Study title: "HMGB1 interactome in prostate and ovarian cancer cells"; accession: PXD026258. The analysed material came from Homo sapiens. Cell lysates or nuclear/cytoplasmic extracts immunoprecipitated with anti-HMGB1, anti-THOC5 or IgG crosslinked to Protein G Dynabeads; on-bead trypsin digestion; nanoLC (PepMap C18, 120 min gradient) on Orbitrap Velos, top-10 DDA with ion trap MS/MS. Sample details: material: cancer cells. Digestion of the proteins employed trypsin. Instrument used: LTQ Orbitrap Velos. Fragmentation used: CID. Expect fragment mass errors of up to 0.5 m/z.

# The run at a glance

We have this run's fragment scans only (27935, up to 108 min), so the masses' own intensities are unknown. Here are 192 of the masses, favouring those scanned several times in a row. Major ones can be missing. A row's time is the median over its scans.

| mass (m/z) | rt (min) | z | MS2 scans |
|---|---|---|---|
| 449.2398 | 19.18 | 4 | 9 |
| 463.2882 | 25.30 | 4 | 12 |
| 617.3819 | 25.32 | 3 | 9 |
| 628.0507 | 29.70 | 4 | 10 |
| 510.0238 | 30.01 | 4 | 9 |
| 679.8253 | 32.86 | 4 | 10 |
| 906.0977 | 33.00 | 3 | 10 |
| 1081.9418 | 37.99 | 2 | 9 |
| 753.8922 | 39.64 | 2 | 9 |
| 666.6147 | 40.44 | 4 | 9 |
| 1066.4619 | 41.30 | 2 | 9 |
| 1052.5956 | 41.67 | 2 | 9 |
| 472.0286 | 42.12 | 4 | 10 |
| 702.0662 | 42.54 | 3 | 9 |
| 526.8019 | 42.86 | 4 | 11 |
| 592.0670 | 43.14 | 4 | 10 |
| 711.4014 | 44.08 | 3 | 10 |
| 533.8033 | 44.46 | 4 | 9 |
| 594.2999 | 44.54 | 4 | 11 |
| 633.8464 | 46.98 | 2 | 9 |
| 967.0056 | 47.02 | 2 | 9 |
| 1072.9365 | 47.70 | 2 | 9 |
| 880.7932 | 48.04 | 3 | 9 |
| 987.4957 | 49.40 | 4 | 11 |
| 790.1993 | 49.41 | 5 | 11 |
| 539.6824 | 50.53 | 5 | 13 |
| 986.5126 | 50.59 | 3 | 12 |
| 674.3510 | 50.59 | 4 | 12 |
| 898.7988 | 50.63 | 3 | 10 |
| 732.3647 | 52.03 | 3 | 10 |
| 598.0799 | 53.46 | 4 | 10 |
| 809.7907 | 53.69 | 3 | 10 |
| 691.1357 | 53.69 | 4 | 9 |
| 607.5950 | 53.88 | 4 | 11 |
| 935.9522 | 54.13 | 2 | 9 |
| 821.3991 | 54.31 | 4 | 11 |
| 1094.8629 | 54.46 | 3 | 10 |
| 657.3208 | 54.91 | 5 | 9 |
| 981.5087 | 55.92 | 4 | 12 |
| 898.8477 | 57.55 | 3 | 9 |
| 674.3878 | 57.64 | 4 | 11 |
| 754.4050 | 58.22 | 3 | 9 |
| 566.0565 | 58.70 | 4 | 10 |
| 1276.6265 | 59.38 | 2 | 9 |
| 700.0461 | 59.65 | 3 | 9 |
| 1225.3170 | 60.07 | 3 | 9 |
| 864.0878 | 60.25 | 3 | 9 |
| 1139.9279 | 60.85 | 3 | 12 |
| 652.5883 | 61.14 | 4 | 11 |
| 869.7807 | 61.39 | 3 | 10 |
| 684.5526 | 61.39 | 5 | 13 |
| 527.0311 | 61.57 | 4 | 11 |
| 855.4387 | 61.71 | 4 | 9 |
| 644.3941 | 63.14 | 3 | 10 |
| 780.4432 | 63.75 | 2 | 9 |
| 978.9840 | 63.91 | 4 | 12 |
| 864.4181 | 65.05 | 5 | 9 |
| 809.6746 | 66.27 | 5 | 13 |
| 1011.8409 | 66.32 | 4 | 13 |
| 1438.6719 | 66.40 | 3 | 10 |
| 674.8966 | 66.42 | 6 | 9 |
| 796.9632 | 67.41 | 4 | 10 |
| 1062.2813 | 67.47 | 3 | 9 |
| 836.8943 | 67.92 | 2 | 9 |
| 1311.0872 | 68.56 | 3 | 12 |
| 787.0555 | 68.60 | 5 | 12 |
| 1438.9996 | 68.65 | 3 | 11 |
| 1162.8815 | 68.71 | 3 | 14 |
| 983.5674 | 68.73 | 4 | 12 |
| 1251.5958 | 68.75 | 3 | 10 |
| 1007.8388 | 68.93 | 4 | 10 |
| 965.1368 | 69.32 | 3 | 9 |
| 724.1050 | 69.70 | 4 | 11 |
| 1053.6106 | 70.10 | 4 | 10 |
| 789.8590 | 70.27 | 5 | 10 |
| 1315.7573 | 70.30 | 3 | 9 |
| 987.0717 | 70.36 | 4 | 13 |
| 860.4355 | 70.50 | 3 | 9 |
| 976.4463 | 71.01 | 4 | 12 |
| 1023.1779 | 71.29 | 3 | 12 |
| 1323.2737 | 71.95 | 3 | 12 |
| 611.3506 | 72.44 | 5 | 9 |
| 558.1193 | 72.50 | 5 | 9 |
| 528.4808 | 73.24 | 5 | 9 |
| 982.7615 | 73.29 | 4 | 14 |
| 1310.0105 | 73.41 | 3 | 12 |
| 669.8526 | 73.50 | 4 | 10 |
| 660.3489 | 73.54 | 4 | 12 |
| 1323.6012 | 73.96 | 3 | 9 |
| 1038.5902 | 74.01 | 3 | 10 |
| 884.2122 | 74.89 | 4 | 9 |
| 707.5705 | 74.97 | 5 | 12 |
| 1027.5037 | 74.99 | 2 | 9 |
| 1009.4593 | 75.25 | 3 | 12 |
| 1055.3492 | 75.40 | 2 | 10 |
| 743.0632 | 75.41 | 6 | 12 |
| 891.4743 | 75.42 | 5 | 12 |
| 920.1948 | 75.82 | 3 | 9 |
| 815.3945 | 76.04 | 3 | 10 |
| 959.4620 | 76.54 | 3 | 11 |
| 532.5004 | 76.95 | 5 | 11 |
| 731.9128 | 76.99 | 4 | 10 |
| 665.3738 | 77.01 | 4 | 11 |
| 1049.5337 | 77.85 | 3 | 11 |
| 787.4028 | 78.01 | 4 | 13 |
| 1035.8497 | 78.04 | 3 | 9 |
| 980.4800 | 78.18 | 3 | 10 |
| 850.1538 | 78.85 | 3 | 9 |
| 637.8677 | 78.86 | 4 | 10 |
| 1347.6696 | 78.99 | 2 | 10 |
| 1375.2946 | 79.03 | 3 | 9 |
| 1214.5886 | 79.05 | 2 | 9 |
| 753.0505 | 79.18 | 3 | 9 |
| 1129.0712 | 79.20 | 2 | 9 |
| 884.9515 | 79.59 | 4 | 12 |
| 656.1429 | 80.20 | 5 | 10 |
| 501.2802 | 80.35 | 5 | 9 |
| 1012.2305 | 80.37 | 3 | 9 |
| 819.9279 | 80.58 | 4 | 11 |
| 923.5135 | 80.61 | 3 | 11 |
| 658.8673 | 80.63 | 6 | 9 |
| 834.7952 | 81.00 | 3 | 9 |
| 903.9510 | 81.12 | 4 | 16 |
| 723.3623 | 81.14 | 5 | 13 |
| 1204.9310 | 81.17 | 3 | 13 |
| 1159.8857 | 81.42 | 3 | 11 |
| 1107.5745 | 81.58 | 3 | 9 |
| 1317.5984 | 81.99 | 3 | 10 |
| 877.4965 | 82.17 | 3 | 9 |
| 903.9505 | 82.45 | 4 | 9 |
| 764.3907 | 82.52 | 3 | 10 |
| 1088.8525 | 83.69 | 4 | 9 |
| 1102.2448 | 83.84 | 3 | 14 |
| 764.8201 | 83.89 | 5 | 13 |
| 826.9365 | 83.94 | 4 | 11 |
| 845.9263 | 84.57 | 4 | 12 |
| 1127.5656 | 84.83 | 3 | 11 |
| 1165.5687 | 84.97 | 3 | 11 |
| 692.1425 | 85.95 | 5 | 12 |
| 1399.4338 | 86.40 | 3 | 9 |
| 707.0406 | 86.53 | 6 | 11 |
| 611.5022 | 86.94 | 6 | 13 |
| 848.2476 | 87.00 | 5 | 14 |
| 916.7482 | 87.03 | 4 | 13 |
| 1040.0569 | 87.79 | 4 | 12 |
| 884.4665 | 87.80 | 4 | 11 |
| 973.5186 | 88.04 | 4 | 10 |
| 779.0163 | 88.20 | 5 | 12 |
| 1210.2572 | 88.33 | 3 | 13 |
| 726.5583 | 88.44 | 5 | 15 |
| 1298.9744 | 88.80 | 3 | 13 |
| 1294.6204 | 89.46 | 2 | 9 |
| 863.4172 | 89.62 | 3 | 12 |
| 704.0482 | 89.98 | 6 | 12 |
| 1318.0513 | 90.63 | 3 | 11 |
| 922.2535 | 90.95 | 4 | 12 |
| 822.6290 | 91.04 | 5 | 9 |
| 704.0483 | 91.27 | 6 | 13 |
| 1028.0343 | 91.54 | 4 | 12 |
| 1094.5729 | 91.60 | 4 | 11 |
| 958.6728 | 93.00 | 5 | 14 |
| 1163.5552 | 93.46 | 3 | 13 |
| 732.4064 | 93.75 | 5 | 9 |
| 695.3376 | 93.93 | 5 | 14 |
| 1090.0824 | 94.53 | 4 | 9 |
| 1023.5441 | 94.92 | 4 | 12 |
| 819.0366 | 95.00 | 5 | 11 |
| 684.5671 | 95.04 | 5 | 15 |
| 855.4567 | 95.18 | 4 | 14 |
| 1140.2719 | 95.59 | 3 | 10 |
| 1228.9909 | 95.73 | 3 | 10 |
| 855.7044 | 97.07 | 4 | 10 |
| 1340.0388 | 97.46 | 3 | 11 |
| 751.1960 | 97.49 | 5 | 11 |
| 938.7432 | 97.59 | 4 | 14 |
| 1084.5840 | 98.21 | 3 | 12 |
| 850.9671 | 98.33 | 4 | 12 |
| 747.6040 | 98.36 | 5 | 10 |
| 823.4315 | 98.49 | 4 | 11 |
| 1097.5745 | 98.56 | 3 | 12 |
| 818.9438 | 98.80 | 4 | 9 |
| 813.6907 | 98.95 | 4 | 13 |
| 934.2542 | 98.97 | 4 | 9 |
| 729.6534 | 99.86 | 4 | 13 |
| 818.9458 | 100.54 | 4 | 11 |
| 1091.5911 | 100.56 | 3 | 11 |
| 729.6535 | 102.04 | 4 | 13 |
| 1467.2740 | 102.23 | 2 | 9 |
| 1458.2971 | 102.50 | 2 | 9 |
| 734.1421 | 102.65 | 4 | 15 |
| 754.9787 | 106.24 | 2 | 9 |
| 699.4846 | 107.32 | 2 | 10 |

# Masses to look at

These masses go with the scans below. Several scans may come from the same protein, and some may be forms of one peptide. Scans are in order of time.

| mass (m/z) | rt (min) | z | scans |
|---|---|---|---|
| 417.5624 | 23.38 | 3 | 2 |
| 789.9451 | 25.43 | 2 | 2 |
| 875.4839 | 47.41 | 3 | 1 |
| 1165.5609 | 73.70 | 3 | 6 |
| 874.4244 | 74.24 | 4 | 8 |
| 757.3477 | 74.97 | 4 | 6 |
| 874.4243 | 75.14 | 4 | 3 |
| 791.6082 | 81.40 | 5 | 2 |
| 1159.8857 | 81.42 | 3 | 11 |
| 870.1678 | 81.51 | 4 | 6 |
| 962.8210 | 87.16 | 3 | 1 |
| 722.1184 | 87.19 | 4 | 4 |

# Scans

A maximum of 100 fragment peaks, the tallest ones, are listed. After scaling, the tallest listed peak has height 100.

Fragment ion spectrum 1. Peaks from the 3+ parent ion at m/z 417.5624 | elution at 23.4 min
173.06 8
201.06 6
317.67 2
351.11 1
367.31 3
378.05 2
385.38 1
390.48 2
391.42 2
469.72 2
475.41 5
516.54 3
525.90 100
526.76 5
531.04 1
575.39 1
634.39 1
Likeliest peptide: TVTSEVPFSKR
Match probability: 99%
Also possible: none
Protein: Large ribosomal subunit protein eL22 (RPL22, P35268)
Identified fragments: 634.39 is y5, 367.31 is y6++, 475.41 is y8++, 525.90 is y9++, 201.06 is b2, 173.06 is a2

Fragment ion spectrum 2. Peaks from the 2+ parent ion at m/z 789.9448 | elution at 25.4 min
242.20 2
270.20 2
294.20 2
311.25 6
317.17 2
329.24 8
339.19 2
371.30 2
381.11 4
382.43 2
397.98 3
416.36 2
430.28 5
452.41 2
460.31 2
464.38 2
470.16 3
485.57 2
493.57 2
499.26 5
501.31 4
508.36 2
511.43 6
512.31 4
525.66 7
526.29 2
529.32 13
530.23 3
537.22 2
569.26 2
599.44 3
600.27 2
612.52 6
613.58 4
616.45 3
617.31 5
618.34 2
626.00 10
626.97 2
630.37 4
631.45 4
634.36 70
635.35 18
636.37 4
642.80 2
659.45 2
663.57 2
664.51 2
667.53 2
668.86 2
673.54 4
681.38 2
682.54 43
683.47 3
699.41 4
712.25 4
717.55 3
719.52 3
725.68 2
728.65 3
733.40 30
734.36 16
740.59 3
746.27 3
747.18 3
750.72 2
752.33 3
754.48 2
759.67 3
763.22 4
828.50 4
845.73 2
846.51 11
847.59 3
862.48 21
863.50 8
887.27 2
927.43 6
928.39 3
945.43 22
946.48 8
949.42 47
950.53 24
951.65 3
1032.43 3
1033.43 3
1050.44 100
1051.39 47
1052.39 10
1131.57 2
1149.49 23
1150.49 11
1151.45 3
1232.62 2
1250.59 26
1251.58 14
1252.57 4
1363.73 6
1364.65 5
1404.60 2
Likeliest peptide: SKITVTSEVPFSKR
Match probability: 99%
Also possible: none
Protein: Large ribosomal subunit protein eL22 (RPL22, P35268)
Identified fragments: 537.22 is y4, 634.36 is y5, 733.40 is y6, 862.48 is y7, 949.42 is y8, 1050.44 is y9, 1149.49 is y10, 1250.59 is y11, 626.00 is y11++, 1363.73 is y12, 682.54 is y12++, 329.24 is b3, 430.28 is b4, 529.32 is b5, 630.37 is b6, 846.51 is b8, 945.43 is b9, 1032.43 is y9-H2O, 1033.43 is y9-NH3, 1131.57 is y10-H2O, 1232.62 is y11-H2O, 311.25 is b3-H2O, 511.43 is b5-H2O, 699.41 is b7-H2O, 828.50 is b8-H2O, 927.43 is b9-H2O, 501.31 is a5, 530.23 is b5 M+1, 635.35 is y5 M+1, 734.36 is y6 M+1, 847.59 is b8 M+1, 863.50 is y7 M+1, 946.48 is b9 M+1, 950.53 is y8 M+1, 1051.39 is y9 M+1, 1150.49 is y10 M+1, 1251.58 is y11 M+1, 1364.65 is y12 M+1

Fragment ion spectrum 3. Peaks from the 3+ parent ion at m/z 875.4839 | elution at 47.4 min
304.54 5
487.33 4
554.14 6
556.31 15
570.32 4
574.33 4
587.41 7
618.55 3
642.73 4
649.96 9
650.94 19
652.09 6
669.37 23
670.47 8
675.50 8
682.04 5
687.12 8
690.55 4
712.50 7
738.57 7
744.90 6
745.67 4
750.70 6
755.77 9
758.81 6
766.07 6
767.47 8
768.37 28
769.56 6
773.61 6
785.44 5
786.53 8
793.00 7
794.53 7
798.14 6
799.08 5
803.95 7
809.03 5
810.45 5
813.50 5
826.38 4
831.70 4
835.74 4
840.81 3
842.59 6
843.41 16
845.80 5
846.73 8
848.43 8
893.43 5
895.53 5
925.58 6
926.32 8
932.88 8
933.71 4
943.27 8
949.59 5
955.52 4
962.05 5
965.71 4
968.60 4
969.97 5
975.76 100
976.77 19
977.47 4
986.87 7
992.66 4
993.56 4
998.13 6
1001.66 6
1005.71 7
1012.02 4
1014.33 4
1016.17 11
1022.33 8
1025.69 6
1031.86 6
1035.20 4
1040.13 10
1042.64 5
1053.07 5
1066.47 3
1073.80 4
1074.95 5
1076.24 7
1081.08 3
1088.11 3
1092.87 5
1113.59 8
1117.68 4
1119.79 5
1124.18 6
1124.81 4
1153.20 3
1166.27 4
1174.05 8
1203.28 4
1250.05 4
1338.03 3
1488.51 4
Likeliest peptide: unidentified

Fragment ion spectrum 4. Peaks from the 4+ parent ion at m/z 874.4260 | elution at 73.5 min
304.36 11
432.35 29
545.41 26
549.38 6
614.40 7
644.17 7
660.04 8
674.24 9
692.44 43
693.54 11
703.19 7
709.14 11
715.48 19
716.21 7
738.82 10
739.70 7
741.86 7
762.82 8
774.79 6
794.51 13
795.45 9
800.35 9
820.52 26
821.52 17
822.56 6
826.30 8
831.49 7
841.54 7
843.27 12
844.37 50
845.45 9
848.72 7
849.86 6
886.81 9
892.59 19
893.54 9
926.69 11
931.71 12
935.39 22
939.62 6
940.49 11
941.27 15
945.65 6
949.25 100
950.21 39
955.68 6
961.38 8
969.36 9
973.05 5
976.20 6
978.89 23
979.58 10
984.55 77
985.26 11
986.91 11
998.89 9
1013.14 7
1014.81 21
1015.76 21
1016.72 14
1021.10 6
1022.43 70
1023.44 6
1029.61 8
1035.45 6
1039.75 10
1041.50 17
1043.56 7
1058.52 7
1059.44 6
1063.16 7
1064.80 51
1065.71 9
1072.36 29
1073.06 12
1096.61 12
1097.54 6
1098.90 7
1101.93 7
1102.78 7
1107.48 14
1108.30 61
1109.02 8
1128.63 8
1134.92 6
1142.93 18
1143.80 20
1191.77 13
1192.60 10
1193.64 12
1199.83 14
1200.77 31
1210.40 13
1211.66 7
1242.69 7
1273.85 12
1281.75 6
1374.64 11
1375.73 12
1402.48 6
Likeliest peptide: QVLKFTLDCTHPVEDGIMDAANFEQFLQER
Match probability: 90%
Also possible: none
Protein: Large ribosomal subunit protein eL22 (RPL22, P35268)
Identified fragments: 304.36 is y2, 432.35 is y3, 545.41 is y4, 692.44 is y5, 820.52 is y6, 1096.61 is y8, 1281.75 is y10, 945.65 is b8, 949.25 is b17++, 1014.81 is b18++, 1072.36 is b19++, 1273.85 is b23++, 984.55 is b26+++, 1064.80 is b28+++, 1193.64 is y9-NH3, 1063.16 is b19-H2O++, 892.59 is b16++ or b24+++, 693.54 is y5 M+1, 821.52 is y6 M+1, 1097.54 is y8 M+1

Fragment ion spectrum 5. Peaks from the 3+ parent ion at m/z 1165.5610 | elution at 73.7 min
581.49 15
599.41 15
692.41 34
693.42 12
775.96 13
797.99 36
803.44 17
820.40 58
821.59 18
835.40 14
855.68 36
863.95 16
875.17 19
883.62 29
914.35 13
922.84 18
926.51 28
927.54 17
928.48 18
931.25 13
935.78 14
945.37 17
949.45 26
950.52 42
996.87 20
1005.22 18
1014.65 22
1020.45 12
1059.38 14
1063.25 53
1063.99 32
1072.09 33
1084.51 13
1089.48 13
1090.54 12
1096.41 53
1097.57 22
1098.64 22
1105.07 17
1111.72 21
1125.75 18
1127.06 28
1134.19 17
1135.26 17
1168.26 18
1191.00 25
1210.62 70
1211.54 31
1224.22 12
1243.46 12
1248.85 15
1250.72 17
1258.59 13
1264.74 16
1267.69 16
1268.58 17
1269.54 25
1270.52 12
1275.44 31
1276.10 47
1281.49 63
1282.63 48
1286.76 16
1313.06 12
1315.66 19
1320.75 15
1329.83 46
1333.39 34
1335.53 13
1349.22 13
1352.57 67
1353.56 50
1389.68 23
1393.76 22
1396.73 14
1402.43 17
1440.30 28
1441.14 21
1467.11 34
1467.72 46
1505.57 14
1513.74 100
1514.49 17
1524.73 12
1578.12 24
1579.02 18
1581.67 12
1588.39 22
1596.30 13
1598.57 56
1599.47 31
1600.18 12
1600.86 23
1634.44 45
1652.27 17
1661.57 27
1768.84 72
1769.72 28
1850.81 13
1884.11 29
The same neutral mass as scan 4, at another charge and at about the same time. Shared peaks include scan 4's b8, b18++, b19++, y5, y6, y8 and y10.
Likeliest peptide: QVLKFTLDCTHPVEDGIMDAANFEQFLQER
Match probability: 90%
Also possible: none
Protein: Large ribosomal subunit protein eL22 (RPL22, P35268)
Identified fragments: 692.41 is y5, 820.40 is y6, 949.45 is y7, 1096.41 is y8, 1210.62 is y9, 1281.49 is y10, 1352.57 is y11, 1467.72 is y12, 1598.57 is y13, 1768.84 is y15, 1105.07 is y19++, 1224.22 is y21++, 1275.44 is y22++, 1333.39 is y23++, 1389.68 is y24++, 1440.30 is y25++, 1513.74 is y26++, 1578.12 is y27++, 1634.44 is y28++, 945.37 is b8, 1286.76 is b11, 863.95 is b15++, 1014.65 is b18++, 1072.09 is b19++, 1402.43 is b25++, 1596.30 is b28++, 803.44 is y6-NH3, 1581.67 is y13-NH3, 599.41 is b5-NH3, 928.48 is b8-NH3, 1268.58 is b11-H2O, 1269.54 is b11-NH3, 1134.19 is b21-H2O++, 693.42 is y5 M+1, 821.59 is y6 M+1, 1097.57 is y8 M+1, 1211.54 is y9 M+1, 1270.52 is b11-NH3 M+1, 1282.63 is y10 M+1, 1353.56 is y11 M+1, 1599.47 is y13 M+1, 1769.72 is y15 M+1

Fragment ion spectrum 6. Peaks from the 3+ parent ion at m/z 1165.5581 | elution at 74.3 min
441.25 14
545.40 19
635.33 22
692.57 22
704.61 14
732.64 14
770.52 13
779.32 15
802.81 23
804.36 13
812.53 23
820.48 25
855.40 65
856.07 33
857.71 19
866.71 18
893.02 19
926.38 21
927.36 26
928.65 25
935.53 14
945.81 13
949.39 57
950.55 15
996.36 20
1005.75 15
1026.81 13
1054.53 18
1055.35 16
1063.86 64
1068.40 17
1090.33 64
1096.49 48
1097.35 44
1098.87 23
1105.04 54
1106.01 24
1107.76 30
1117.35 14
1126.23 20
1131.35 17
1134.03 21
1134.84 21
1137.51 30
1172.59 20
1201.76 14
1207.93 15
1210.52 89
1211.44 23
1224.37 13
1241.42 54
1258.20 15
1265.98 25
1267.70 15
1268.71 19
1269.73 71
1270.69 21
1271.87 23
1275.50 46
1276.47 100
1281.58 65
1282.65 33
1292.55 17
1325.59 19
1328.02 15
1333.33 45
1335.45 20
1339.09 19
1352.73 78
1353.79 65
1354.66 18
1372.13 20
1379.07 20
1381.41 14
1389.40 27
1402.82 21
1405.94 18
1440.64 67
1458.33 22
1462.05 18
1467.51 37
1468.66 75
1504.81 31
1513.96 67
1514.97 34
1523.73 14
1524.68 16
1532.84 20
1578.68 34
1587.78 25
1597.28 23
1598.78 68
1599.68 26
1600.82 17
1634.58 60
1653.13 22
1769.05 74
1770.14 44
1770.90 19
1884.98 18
Same precursor as scan 5. The peaks in common include that scan's y13, y19++, y21++, y22++, y23++, y25++, y26++ and y28++.
Likeliest peptide: QVLKFTLDCTHPVEDGIMDAANFEQFLQER
Match probability: 90%
Also possible: none
Protein: Large ribosomal subunit protein eL22 (RPL22, P35268)
Identified fragments: 545.40 is y4, 820.48 is y6, 949.39 is y7, 1096.49 is y8, 1210.52 is y9, 1281.58 is y10, 1352.73 is y11, 1467.51 is y12, 1598.78 is y13, 1105.04 is y19++, 1224.37 is y21++, 1275.50 is y22++, 1333.33 is y23++, 1440.64 is y25++, 1513.96 is y26++, 1634.58 is y28++, 812.53 is b7-H2O, 1134.03 is b21-H2O++, 441.25 is a4, 692.57 is b12++ or y5, 1107.76 is b20++ or b29+++, 950.55 is y7 M+1, 1211.44 is y9 M+1, 1282.65 is y10 M+1, 1353.79 is y11 M+1, 1599.68 is y13 M+1

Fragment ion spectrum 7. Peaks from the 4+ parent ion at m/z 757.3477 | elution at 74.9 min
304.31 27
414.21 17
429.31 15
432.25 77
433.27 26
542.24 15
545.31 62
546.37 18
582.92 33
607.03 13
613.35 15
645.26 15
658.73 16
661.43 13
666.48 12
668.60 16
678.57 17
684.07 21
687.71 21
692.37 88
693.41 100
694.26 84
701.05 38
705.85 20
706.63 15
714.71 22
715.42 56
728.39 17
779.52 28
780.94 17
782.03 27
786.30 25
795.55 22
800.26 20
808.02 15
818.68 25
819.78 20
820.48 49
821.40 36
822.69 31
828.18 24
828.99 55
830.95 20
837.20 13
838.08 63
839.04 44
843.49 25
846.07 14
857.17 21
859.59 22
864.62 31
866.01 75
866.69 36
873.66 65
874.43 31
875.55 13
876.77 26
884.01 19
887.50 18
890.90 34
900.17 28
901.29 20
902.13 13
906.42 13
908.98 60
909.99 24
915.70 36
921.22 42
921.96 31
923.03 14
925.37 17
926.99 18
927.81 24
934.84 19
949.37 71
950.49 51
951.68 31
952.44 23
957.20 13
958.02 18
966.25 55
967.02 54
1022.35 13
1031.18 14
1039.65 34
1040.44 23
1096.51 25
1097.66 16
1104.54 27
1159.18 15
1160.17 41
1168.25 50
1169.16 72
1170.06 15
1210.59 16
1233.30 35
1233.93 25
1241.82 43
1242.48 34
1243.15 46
Relative to scan 6, the neutral mass is about 468.29 Da lighter. Shared peaks include scan 6's y4, y6, y7, y8 and y9.
Likeliest peptide: FTLDCTHPVEDGIMDAANFEQFLQER
Match probability: 90%
Also possible: none
Protein: Large ribosomal subunit protein eL22 (RPL22, P35268)
Identified fragments: 304.31 is y2, 432.25 is y3, 545.31 is y4, 692.37 is y5, 820.48 is y6, 949.37 is y7, 1096.51 is y8, 1210.59 is y9, 838.08 is b15++, 873.66 is b16++, 908.98 is b17++, 966.25 is b18++, 1039.65 is b19++, 1168.25 is b21++, 1241.82 is b22++, 414.21 is y3-H2O, 705.85 is b13-H2O++, 1159.18 is b21-H2O++, 433.27 is y3 M+1, 546.37 is y4 M+1, 950.49 is y7 M+1, 1097.66 is y8 M+1

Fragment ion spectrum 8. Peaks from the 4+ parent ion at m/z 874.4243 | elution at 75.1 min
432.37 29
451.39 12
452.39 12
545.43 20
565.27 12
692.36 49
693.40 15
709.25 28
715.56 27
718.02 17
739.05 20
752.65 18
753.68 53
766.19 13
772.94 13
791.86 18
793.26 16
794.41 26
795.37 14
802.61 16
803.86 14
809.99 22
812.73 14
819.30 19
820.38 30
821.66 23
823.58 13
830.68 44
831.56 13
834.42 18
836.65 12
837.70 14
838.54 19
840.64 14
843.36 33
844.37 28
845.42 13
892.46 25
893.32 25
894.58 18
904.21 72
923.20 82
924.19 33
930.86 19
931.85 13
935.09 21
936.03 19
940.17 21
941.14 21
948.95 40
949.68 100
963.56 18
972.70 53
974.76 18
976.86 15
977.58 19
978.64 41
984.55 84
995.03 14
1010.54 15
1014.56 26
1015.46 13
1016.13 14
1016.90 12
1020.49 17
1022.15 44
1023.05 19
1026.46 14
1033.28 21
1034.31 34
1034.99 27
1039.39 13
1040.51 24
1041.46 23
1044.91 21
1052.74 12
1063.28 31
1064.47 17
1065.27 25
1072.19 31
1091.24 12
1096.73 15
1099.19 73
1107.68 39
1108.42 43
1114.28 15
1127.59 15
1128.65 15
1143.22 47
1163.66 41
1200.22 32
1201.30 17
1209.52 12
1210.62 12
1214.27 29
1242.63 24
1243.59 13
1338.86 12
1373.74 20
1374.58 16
The same precursor as scan 4, but 2 min later. Recurring here: scan 4's b18++, b19++, b26+++, y3, y4, y5, y6 and y8.
Likeliest peptide: QVLKFTLDCTHPVEDGIMDAANFEQFLQER
Match probability: 90%
Also possible: none
Protein: Large ribosomal subunit protein eL22 (RPL22, P35268)
Identified fragments: 432.37 is y3, 545.43 is y4, 692.36 is y5, 820.38 is y6, 949.68 is y7, 1096.73 is y8, 1210.62 is y9, 830.68 is b7, 948.95 is b17++, 1014.56 is b18++, 1072.19 is b19++, 1107.68 is b20++, 1143.22 is b21++, 1200.22 is b22++, 984.55 is b26+++, 1022.15 is b27+++, 451.39 is b4-H2O, 1063.28 is b19-H2O++, 693.40 is y5 M+1, 831.56 is b7 M+1

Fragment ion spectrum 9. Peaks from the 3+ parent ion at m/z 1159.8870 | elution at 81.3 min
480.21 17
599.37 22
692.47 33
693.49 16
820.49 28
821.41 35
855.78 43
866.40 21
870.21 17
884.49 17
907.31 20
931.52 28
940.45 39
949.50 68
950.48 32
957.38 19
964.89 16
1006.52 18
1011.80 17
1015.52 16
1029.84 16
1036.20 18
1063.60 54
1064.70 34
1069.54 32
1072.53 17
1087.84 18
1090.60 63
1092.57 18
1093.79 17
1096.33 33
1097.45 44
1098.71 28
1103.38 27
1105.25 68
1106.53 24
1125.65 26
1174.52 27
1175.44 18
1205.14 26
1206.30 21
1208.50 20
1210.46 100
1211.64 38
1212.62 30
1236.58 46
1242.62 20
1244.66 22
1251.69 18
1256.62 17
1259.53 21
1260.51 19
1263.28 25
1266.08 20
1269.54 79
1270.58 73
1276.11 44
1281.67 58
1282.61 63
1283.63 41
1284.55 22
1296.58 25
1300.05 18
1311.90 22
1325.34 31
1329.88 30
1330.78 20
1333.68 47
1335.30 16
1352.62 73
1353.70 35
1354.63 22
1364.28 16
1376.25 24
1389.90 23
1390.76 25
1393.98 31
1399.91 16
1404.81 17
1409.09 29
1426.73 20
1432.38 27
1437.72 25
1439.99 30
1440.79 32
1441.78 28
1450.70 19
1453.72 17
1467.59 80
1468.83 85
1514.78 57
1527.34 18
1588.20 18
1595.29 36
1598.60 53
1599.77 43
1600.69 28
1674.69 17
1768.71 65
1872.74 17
Relative to scan 6, this peptide measures about 17.01 Da lighter. Recurring here: that scan's y7, y8, y9, y10, y11, y12, y13 and y19++.
Likeliest peptide: [-17.0265]-QVLKFTLDCTHPVEDGIMDAANFEQFLQER
Match probability: 90%
Also possible: none
Protein: Large ribosomal subunit protein eL22 (RPL22, P35268)
Identified fragments: 692.47 is y5, 820.49 is y6, 949.50 is y7, 1096.33 is y8, 1210.46 is y9, 1281.67 is y10, 1352.62 is y11, 1467.59 is y12, 1598.60 is y13, 1768.71 is y15, 1105.25 is y19++, 1439.99 is y25++, 599.37 is b5, 1269.54 is b11, 855.78 is b15++, 940.45 is b17++, 1063.60 is b19++, 1329.88 is b24++, 1393.98 is b25++, 1588.20 is b28++, 1125.65 is b21-H2O++, 1514.78 is b27-H2O++, 1437.72 is a13, 693.49 is y5 M+1, 950.48 is y7 M+1, 1211.64 is y9 M+1, 1270.58 is b11 M+1, 1353.70 is y11 M+1, 1599.77 is y13 M+1

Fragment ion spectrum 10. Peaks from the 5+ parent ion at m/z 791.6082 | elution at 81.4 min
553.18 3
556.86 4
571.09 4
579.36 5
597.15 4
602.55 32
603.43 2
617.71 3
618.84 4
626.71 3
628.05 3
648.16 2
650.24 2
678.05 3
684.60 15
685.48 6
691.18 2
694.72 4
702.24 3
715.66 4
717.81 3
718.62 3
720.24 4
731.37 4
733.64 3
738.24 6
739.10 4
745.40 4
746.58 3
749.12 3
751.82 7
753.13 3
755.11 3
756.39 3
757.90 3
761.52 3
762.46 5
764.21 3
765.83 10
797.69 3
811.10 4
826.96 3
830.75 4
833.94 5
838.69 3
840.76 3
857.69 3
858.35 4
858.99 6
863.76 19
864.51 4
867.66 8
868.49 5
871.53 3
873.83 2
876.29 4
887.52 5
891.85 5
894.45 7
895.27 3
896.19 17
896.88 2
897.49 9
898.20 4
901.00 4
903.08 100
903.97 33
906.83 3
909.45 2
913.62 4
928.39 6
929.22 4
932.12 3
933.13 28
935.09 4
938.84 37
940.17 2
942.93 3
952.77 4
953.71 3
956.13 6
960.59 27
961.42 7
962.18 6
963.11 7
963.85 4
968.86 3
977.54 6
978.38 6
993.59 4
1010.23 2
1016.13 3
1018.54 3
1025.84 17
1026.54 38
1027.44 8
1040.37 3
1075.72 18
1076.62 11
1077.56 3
Likeliest peptide: NINITKDLLDLLVEAKQEVPSWLENMAYEHHYK
Match probability: 99%
Also possible: none
Protein: ATP-dependent RNA helicase DDX3X (DDX3X, O00571)
Identified fragments: 903.08 is y14++, 863.76 is y21+++, 938.84 is y23+++, 897.49 is b16++, 1026.54 is b18++, 1075.72 is b19++

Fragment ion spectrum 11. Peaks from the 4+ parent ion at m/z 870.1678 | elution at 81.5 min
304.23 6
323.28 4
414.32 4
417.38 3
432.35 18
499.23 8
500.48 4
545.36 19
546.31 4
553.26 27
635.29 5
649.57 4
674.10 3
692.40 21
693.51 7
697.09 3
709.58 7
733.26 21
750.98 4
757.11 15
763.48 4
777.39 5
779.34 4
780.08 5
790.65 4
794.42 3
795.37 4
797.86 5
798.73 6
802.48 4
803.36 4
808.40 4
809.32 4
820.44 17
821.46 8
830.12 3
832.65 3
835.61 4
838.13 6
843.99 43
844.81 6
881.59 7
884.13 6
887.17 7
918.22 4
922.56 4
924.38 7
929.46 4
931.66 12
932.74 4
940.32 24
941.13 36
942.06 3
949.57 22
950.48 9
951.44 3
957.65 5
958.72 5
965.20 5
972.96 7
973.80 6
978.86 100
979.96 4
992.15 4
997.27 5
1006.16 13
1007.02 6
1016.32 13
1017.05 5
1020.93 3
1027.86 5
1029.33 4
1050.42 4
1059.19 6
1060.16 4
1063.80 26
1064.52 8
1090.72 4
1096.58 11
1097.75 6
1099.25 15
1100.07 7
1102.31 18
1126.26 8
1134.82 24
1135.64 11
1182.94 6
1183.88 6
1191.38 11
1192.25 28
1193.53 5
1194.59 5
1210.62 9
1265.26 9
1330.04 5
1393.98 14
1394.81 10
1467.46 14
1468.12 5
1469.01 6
The same neutral mass as scan 9, in a different charge state and at about the same time. The peaks in common include scan 9's b17++, b19++, b25++, y5, y6, y7, y8 and y9.
Likeliest peptide: [-17.0265]-QVLKFTLDCTHPVEDGIMDAANFEQFLQER
Match probability: 90%
Also possible: none
Protein: Large ribosomal subunit protein eL22 (RPL22, P35268)
Identified fragments: 304.23 is y2, 432.35 is y3, 545.36 is y4, 692.40 is y5, 820.44 is y6, 949.57 is y7, 1096.58 is y8, 1210.62 is y9, 940.32 is b17++, 1006.16 is b18++, 1063.80 is b19++, 1099.25 is b20++, 1134.82 is b21++, 757.11 is b21+++, 1265.26 is b23++, 843.99 is b23+++, 1393.98 is b25++, 1467.46 is b26++, 978.86 is b26+++, 1016.32 is b27+++, 802.48 is y6-H2O, 931.66 is b17-H2O++, 733.26 is b20+++ or b13++, 546.31 is y4 M+1, 693.51 is y5 M+1, 821.46 is y6 M+1, 950.48 is y7 M+1, 1097.75 is y8 M+1

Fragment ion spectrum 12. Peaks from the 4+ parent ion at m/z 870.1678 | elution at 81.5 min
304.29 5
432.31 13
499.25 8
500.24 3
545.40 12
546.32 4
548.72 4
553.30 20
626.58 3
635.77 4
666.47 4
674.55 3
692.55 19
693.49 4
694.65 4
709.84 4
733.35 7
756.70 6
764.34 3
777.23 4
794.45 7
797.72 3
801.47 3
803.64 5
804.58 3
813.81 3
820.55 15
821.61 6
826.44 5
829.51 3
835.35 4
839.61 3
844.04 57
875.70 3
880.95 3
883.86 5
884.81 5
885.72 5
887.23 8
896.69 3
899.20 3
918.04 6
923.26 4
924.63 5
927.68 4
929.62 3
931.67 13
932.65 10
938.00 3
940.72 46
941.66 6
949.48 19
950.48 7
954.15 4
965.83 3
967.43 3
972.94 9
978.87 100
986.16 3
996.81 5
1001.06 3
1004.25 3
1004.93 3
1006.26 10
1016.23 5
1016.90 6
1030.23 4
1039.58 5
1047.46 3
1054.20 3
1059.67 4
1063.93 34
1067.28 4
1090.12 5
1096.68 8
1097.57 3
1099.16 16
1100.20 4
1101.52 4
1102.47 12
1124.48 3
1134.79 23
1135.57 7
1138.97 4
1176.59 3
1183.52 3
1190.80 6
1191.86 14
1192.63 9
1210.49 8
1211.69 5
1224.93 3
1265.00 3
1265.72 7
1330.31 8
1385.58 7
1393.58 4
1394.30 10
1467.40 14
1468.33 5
Same precursor as scan 11 and at about the same time. Recurring here: that scan's b26+++, y2, y3, y4, y5, y6, y7 and y8.
Likeliest peptide: [-17.0265]-QVLKFTLDCTHPVEDGIMDAANFEQFLQER
Match probability: 90%
Also possible: none
Protein: Large ribosomal subunit protein eL22 (RPL22, P35268)
Identified fragments: 304.29 is y2, 432.31 is y3, 545.40 is y4, 692.55 is y5, 820.55 is y6, 949.48 is y7, 1096.68 is y8, 940.72 is b17++, 1006.26 is b18++, 1063.93 is b19++, 1099.16 is b20++, 1134.79 is b21++, 1191.86 is b22++, 844.04 is b23+++, 887.23 is b24+++, 1467.40 is b26++, 978.87 is b26+++, 931.67 is b17-H2O++ or y7-H2O, 546.32 is y4 M+1, 693.49 is y5 M+1, 821.61 is y6 M+1, 950.48 is y7 M+1, 1097.57 is y8 M+1

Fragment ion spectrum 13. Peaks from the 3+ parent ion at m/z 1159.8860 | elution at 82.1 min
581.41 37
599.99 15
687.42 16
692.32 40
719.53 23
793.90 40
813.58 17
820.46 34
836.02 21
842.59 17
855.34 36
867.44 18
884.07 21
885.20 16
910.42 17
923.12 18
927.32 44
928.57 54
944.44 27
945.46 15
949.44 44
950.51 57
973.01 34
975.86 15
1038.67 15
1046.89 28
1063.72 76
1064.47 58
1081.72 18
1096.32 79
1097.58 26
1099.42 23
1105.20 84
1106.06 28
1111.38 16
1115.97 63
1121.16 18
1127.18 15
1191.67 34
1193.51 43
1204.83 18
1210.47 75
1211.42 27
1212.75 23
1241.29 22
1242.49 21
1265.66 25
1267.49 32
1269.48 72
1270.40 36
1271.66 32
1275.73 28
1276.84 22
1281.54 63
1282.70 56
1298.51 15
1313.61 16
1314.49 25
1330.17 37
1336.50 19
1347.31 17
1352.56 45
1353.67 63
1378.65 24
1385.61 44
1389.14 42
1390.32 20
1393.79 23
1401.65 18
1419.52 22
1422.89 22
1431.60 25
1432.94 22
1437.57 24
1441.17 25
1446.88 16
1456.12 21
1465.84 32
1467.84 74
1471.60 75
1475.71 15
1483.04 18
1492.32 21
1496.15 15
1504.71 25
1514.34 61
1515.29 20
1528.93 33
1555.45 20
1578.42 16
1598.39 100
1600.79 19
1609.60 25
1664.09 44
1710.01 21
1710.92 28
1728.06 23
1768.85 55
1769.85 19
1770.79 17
Same precursor as scan 9. Shared peaks include that scan's y6, y7, y8, y9, y10, y11, y15 and y19++.
Likeliest peptide: [-17.0265]-QVLKFTLDCTHPVEDGIMDAANFEQFLQER
Match probability: 90%
Also possible: none
Protein: Large ribosomal subunit protein eL22 (RPL22, P35268)
Identified fragments: 692.32 is y5, 820.46 is y6, 949.44 is y7, 1096.32 is y8, 1210.47 is y9, 1281.54 is y10, 1352.56 is y11, 1768.85 is y15, 1105.20 is y19++, 1275.73 is y22++, 813.58 is b7, 928.57 is b8, 1269.48 is b11, 1465.84 is b13, 855.34 is b15++, 884.07 is b16++, 1063.72 is b19++, 1099.42 is b20++, 1191.67 is b22++, 1393.79 is b25++, 910.42 is b8-H2O, 1211.42 is y9 M+1, 1270.40 is b11 M+1, 1282.70 is y10 M+1, 1769.85 is y15 M+1

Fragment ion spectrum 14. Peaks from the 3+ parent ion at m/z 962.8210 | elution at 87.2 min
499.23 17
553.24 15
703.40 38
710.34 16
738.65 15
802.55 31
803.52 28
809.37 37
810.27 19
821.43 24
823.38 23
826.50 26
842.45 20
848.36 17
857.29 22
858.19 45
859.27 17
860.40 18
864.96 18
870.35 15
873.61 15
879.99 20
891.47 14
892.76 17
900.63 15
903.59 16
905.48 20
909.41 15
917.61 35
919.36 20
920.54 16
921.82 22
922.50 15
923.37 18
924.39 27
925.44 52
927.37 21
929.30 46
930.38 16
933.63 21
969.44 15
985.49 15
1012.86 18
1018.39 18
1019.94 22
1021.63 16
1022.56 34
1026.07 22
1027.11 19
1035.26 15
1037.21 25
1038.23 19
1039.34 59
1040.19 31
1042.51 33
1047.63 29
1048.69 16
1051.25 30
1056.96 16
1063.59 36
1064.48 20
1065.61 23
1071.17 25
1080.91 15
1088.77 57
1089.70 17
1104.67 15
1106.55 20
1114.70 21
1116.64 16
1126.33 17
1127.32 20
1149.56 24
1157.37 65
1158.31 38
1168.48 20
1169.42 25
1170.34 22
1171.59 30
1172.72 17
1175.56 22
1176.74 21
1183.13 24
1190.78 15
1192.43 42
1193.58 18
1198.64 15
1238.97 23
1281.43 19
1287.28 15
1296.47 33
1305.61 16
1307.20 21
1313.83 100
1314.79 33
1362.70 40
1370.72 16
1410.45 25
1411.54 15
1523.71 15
Likeliest peptide: MYDYHVLDMIELGIENFVSLKDIK isolated at M+1
Match probability: 99%
Also possible: none
Protein: Ribosome production factor 2 homolog (RPF2, Q9H7B2)
Identified fragments: 703.40 is y6, 802.55 is y7, 1063.59 is y9, 1305.61 is y11, 1362.70 is y12, 738.65 is y13++, 925.44 is y16++, 1039.34 is y18++, 1088.77 is y19++, 1157.37 is y20++, 1238.97 is y21++, 1296.47 is y22++, 710.34 is b5, 809.37 is b6, 922.50 is b7, 1168.48 is b9, 1281.43 is b10, 1410.45 is b11, 1523.71 is b12, 1042.51 is b17++, 1313.83 is b22++, 1192.43 is b20++ or y10, 810.27 is b6 M+1, 1064.48 is y9 M+1, 1411.54 is b11 M+1

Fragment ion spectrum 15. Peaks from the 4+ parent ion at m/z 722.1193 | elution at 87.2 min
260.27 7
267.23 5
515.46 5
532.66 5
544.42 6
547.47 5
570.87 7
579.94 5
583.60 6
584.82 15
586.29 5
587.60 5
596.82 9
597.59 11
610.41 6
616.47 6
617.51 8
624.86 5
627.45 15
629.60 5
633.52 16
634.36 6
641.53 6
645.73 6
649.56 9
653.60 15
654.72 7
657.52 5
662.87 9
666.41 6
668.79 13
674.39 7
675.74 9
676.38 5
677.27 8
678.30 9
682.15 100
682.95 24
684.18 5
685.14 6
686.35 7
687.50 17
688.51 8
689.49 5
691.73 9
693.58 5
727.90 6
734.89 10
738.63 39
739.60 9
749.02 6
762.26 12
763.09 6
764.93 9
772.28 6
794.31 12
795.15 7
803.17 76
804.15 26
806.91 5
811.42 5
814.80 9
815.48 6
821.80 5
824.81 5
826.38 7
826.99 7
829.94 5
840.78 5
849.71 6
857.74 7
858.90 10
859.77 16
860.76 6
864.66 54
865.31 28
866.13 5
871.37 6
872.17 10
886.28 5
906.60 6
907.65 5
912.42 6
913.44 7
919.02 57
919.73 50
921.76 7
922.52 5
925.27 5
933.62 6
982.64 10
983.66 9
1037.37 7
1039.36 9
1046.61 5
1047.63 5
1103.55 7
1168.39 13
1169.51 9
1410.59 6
Likeliest peptide: MYDYHVLDMIELGIENFVSLKDIK
Match probability: 99%
Also possible: none
Protein: Ribosome production factor 2 homolog (RPF2, Q9H7B2)
Identified fragments: 260.27 is y2, 616.47 is y5, 596.82 is y10++, 653.60 is y11++, 682.15 is y12++, 738.63 is y13++, 803.17 is y14++, 859.77 is y15++, 982.64 is y17++, 1039.36 is y18++, 864.66 is y22+++, 919.02 is y23+++, 1037.37 is b8, 1168.39 is b9, 584.82 is b9++, 1410.59 is b11, 762.26 is b12++, 1046.61 is y9-NH3, 1169.51 is b9 M+1

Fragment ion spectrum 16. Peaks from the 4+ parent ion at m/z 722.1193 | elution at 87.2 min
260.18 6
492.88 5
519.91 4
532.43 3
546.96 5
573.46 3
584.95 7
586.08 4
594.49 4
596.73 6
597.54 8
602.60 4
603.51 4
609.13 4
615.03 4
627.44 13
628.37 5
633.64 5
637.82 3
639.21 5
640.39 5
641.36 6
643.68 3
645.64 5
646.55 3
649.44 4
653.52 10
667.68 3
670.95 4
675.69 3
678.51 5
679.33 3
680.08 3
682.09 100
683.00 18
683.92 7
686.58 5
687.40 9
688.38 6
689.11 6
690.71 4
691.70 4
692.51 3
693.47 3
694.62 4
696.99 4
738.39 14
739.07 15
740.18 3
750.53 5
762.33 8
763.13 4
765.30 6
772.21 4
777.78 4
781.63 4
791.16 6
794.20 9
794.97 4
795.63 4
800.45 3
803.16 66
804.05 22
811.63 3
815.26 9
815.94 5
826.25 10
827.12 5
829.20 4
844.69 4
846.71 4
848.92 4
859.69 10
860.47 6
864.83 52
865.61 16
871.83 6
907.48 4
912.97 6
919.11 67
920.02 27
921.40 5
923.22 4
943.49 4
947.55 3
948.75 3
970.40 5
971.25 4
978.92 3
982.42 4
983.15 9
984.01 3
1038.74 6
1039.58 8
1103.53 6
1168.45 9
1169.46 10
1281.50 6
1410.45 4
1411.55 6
The same precursor as scan 15 and at about the same time. Shared peaks include scan 15's y2, y11++, y12++, y13++, y14++, y15++, y22+++ and y23+++.
Likeliest peptide: MYDYHVLDMIELGIENFVSLKDIK
Match probability: 99%
Also possible: none
Protein: Ribosome production factor 2 homolog (RPF2, Q9H7B2)
Identified fragments: 260.18 is y2, 653.52 is y11++, 682.09 is y12++, 738.39 is y13++, 803.16 is y14++, 859.69 is y15++, 826.25 is y21+++, 864.83 is y22+++, 919.11 is y23+++, 1168.45 is b9, 1281.50 is b10, 794.20 is y14-H2O++, 687.40 is y18-H2O+++ or y18-NH3+++

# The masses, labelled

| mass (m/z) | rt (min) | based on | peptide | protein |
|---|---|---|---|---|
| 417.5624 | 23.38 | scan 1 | TVTSEVPFSKR | RPL22 |
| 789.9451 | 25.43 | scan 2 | SKITVTSEVPFSKR | RPL22 |
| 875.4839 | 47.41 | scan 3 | not assigned | - |
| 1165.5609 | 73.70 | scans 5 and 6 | QVLKFTLDCTHPVEDGIMDAANFEQFLQER | RPL22 |
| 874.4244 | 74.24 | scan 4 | QVLKFTLDCTHPVEDGIMDAANFEQFLQER | RPL22 |
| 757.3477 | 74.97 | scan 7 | FTLDCTHPVEDGIMDAANFEQFLQER | RPL22 |
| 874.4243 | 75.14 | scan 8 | QVLKFTLDCTHPVEDGIMDAANFEQFLQER | RPL22 |
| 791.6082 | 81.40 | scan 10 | NINITKDLLDLLVEAKQEVPSWLENMAYEHHYK | DDX3X |
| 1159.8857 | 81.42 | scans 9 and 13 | [-17.0265]-QVLKFTLDCTHPVEDGIMDAANFEQFLQER | RPL22 |
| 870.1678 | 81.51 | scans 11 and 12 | [-17.0265]-QVLKFTLDCTHPVEDGIMDAANFEQFLQER | RPL22 |
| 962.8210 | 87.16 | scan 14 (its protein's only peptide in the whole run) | MYDYHVLDMIELGIENFVSLKDIK isolated at M+1 | RPF2 (rests on one peptide) |
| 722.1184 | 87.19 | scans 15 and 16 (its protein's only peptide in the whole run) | MYDYHVLDMIELGIENFVSLKDIK | RPF2 (rests on one peptide) |

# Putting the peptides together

- Scans 1, 2, 4, 5, 6, 7, 8, 9, 11, 12 and 13: 4 peptides of Large ribosomal subunit protein eL22 (RPL22, P35268). These scans cover residues 17-46 and 68-81 of its 128 residues.